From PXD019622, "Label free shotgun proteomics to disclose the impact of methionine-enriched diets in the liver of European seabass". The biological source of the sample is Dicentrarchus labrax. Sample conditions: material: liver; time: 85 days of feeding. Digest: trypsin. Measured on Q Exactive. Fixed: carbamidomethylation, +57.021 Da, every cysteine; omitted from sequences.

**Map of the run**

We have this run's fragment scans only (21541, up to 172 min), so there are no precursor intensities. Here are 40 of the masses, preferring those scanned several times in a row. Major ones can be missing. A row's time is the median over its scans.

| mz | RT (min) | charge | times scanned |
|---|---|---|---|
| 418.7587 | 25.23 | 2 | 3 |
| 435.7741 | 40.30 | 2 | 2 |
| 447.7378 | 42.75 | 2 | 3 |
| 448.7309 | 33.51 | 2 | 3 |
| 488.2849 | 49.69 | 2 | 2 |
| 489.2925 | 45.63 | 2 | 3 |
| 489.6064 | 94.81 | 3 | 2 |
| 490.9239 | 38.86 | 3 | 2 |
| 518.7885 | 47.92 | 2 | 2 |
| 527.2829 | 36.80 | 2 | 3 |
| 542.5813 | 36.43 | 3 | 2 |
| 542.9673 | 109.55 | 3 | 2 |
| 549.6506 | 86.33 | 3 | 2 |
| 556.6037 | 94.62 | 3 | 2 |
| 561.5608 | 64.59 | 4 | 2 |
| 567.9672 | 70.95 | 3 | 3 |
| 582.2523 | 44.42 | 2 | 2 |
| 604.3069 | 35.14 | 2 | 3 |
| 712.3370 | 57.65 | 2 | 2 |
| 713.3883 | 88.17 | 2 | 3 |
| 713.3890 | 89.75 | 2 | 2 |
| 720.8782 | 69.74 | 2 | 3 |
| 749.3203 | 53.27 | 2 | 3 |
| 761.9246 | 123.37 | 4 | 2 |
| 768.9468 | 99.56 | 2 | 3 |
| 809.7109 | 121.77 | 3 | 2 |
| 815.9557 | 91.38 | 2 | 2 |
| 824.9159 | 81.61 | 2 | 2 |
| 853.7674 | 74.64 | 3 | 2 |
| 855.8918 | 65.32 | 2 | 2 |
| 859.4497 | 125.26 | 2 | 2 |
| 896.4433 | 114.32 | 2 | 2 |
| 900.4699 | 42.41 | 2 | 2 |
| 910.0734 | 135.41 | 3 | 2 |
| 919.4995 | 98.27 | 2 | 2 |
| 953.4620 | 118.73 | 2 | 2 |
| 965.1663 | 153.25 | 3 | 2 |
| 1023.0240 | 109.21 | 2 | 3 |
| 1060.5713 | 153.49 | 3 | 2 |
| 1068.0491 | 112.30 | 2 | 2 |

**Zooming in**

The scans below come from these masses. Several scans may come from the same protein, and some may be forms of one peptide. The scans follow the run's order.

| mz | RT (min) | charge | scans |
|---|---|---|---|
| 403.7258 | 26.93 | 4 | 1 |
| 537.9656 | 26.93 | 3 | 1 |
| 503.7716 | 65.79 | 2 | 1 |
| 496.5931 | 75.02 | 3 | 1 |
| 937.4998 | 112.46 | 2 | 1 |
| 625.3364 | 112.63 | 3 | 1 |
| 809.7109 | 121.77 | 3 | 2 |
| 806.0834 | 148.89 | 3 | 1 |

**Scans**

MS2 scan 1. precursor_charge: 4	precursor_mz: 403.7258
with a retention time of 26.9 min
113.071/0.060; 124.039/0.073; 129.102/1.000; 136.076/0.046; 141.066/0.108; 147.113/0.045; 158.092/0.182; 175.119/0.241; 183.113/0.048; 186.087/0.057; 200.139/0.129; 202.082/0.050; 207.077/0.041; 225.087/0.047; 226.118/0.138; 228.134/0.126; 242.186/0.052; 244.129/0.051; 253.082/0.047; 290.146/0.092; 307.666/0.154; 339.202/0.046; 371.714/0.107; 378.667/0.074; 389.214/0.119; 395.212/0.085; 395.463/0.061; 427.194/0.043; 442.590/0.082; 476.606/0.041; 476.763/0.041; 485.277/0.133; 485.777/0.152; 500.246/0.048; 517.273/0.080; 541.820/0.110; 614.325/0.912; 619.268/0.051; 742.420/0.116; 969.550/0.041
Assignment: NATDKINIKPQVDR
Certainty: 0.99
Annotation: 158.092 [a2], 175.119 [y1], 186.087 [b2], 200.139 [internal IN-CO], 226.118 [internal PQ], 228.134 [internal IN], 242.186 [internal KI], 244.129 [internal DK], 290.146 [y2], 307.666 [y5^2], 371.714 [y6^2], 389.214 [y3], 442.590 [y11^3], 476.763 [y8-NH3^2], 485.277 [y8^2], 485.777 [y8^2 iso1], 500.246 [y4-NH3], 517.273 [y4], 541.820 [y9^2], 614.325 [y5], 742.420 [y6], 969.550 [y8]

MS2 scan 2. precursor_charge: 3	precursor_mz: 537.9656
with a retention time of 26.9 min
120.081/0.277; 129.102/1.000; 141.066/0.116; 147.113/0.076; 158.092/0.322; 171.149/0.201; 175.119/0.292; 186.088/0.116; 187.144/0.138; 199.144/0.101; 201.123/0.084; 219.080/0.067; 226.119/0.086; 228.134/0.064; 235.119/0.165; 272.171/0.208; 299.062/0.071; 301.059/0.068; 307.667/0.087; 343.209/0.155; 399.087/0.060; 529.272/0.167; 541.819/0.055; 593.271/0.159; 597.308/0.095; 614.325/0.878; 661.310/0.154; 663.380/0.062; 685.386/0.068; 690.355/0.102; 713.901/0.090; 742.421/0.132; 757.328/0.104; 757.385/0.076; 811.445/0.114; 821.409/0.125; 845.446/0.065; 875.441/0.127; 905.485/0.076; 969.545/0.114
Same neutral mass as scan 1, in a different charge state and at about the same time. Recurring here: that scan's b2, y1, y5, y5^2, y6, y8 and y9^2.
Assignment: NATDKINIKPQVDR
Certainty: 0.99
Annotation: 158.092 [a2], 175.119 [y1], 186.088 [b2], 307.667 [y5^2], 541.819 [y9^2], 614.325 [y5], 663.380 [y11^2], 713.901 [y12^2], 742.421 [y6], 757.385 [b7], 969.545 [y8]

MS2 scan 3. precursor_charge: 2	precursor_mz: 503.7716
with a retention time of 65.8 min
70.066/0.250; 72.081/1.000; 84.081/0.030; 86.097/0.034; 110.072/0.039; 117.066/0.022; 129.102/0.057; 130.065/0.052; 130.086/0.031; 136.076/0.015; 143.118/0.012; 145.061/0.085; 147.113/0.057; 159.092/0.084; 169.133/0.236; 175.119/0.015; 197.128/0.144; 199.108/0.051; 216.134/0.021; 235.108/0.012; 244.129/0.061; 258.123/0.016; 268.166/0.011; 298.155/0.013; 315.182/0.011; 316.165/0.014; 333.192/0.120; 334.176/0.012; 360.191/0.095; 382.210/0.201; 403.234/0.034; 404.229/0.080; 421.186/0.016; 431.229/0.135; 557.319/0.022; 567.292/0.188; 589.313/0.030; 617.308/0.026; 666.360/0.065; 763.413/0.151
Assignment: SGVPVYAWK
Certainty: 0.99
Annotation: 70.066 [imm P], 72.081 [imm V], 84.081 [imm K-NH3], 117.066 [a2], 129.102 [y1-H2O], 130.086 [y1-NH3], 136.076 [imm Y], 145.061 [b2], 147.113 [y1], 159.092 [imm W], 169.133 [internal VP-CO], 197.128 [internal VP], 216.134 [a3], 235.108 [internal YA], 244.129 [b3], 258.123 [internal AW], 315.182 [y2-H2O], 316.165 [y2-NH3], 333.192 [y2], 334.176 [internal VYA], 360.191 [internal PVY], 382.210 [y6^2], 404.229 [y3], 421.186 [internal YAW], 431.229 [internal PVYA], 567.292 [y4], 617.308 [internal PVYAW], 666.360 [y5], 763.413 [y6]

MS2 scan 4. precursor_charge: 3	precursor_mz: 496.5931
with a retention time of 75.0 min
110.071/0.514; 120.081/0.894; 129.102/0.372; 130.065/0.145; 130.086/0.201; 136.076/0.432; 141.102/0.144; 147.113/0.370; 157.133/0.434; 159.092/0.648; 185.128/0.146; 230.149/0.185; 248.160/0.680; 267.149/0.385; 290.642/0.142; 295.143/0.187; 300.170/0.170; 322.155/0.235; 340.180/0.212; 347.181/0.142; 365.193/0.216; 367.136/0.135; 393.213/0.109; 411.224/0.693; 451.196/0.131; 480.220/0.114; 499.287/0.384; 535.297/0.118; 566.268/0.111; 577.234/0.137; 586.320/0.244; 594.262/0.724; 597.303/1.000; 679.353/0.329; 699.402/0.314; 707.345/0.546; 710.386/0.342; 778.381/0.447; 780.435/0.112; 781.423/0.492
Assignment: NLHGDGIAIWYTK
Certainty: 0.99
Annotation: 110.071 [imm H], 129.102 [y1-H2O], 130.086 [y1-NH3], 136.076 [imm Y], 147.113 [y1], 157.133 [internal IA-CO], 159.092 [imm W], 185.128 [internal IA], 230.149 [y2-H2O], 248.160 [y2], 290.642 [y4-NH3^2], 300.170 [internal IW], 347.181 [b3-H2O], 365.193 [b3], 367.136 [internal HGDG], 393.213 [y3-H2O], 411.224 [y3], 451.196 [internal WYT], 566.268 [a6], 577.234 [b6-NH3], 594.262 [b6], 597.303 [y4], 679.353 [a7], 707.345 [b7], 710.386 [y5], 778.381 [b8], 781.423 [y6]

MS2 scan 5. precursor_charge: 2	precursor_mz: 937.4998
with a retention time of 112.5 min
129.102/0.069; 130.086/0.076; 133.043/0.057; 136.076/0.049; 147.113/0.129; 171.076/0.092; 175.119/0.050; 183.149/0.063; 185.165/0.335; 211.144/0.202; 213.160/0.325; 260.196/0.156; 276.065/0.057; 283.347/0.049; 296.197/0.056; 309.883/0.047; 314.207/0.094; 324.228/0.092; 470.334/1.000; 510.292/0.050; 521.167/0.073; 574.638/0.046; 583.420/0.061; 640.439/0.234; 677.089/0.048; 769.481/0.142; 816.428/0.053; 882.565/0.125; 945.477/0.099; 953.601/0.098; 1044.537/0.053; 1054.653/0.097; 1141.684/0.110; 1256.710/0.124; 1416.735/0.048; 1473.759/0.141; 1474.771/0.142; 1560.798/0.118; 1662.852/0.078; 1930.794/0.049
Assignment: VLTSGCDSTALEGLPLIK
Certainty: 0.99
Annotation: 129.102 [y1-H2O], 130.086 [y1-NH3], 133.043 [imm C(cam)], 147.113 [y1], 183.149 [internal LP-CO], 185.165 [a2], 211.144 [internal LP], 213.160 [b2], 260.196 [y2], 276.065 [internal CD], 296.197 [b3-H2O], 314.207 [b3], 324.228 [internal LPL], 470.334 [y4], 583.420 [y5], 640.439 [y6], 769.481 [y7], 882.565 [y8], 953.601 [y9], 1054.653 [y10], 1141.684 [y11], 1256.710 [y12], 1416.735 [y13], 1473.759 [y14], 1474.771 [y14 iso1], 1560.798 [y15]

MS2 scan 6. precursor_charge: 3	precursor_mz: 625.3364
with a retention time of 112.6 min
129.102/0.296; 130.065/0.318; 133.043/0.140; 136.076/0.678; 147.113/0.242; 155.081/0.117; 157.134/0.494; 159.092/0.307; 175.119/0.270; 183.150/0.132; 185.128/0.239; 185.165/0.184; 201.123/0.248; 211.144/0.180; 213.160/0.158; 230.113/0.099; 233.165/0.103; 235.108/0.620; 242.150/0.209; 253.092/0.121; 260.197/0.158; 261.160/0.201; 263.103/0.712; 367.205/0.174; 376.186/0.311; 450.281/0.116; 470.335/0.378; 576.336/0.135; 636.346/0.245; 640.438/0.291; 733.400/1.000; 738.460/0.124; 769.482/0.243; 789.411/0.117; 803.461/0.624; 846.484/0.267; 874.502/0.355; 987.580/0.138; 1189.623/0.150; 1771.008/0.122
Same neutral mass as scan 5, at another charge and at about the same time. The peaks in common include scan 5's b2, y1, y2, y4, y6 and y7.
Assignment: VLTSGCDSTALEGLPLIK
Certainty: 0.90
Annotation: 129.102 [y1-H2O], 133.043 [imm C(cam)], 147.113 [y1], 185.165 [a2], 213.160 [b2], 260.197 [y2], 470.335 [y4], 640.438 [y6], 769.482 [y7]

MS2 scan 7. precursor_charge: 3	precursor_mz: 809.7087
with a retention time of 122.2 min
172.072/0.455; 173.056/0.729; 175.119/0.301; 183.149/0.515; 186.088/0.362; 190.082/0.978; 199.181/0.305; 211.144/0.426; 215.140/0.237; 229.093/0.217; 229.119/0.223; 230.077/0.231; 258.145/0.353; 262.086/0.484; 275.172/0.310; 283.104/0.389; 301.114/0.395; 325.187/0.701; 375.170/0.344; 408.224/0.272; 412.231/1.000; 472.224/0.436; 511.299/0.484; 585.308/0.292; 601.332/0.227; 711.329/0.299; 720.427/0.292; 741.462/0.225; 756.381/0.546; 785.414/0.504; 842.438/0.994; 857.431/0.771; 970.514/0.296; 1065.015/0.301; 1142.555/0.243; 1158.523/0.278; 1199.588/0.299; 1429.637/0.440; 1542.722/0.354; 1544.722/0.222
Assignment: DGQPLNM[Oxidation]ILDDGGDLTNMVHQK
Certainty: 0.90
Annotation: 173.056 [b2], 230.077 [internal DGG], 258.145 [y2-NH3], 275.172 [y2], 283.104 [b3-H2O], 301.114 [b3], 325.187 [internal PLN], 375.170 [internal LNM[Oxidation]], 412.231 [y3], 472.224 [internal PLNM[Oxidation]], 511.299 [y4], 585.308 [internal PLNM[Oxidation]I], 756.381 [y6], 857.431 [y7], 970.514 [y8], 1142.555 [y10], 1199.588 [y11], 1429.637 [y13], 1542.722 [y14]

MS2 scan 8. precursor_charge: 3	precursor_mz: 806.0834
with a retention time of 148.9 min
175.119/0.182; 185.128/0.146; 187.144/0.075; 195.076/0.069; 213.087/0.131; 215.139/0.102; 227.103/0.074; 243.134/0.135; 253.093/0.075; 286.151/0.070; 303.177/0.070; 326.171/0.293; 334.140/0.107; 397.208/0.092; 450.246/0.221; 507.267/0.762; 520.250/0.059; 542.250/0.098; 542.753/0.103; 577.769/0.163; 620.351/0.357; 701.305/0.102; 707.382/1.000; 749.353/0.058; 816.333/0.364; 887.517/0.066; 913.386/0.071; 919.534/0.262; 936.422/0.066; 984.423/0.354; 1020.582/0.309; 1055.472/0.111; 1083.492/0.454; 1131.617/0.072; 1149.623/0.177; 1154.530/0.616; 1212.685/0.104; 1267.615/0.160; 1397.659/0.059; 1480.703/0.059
Assignment: AFDMVHDPAVALETLVSLGFQR
Certainty: 0.99
Annotation: 175.119 [y1], 185.128 [internal AL], 187.144 [internal TL-CO], 213.087 [internal DP], 215.139 [internal TL], 243.134 [internal LE], 253.093 [internal HD], 286.151 [y2-NH3], 303.177 [y2], 334.140 [b3], 450.246 [y3], 507.267 [y4], 542.250 [b10^2], 542.753 [b10^2 iso1], 577.769 [b11^2], 620.351 [y5], 701.305 [b6], 707.382 [y6], 749.353 [b14^2], 816.333 [b7], 913.386 [b8], 919.534 [y8], 984.423 [b9], 1020.582 [y9], 1083.492 [b10], 1131.617 [y10-H2O], 1149.623 [y10], 1154.530 [b11], 1267.615 [b12]

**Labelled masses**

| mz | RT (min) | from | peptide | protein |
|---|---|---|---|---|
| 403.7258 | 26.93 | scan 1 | NATDKINIKPQVDR | ahcy |
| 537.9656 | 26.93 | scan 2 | NATDKINIKPQVDR | ahcy |
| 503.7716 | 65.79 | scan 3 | SGVPVYAWK | ahcy |
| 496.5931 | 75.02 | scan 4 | NLHGDGIAIWYTK | lman2 |
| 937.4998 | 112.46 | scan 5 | VLTSGCDSTALEGLPLIK | cutc |
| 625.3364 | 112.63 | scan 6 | VLTSGCDSTALEGLPLIK | cutc |
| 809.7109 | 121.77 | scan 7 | DGQPLNM[Oxidation]ILDDGGDLTNMVHQK | ahcy |
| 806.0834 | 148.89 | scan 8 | AFDMVHDPAVALETLVSLGFQR | cutc |

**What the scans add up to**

- Scans 1, 2, 3 and 7: 3 peptides of adenosylhomocysteinase (ahcy, A0A8C4GPH7). These scans cover residues 95-103, 122-143 and 315-328 of its 433 residues.
- Scans 5, 6 and 8: 2 peptides of Copper homeostasis protein cutC homolog (cutc, A0A8C4ERN6). These scans cover residues 139-178 of its 264 residues.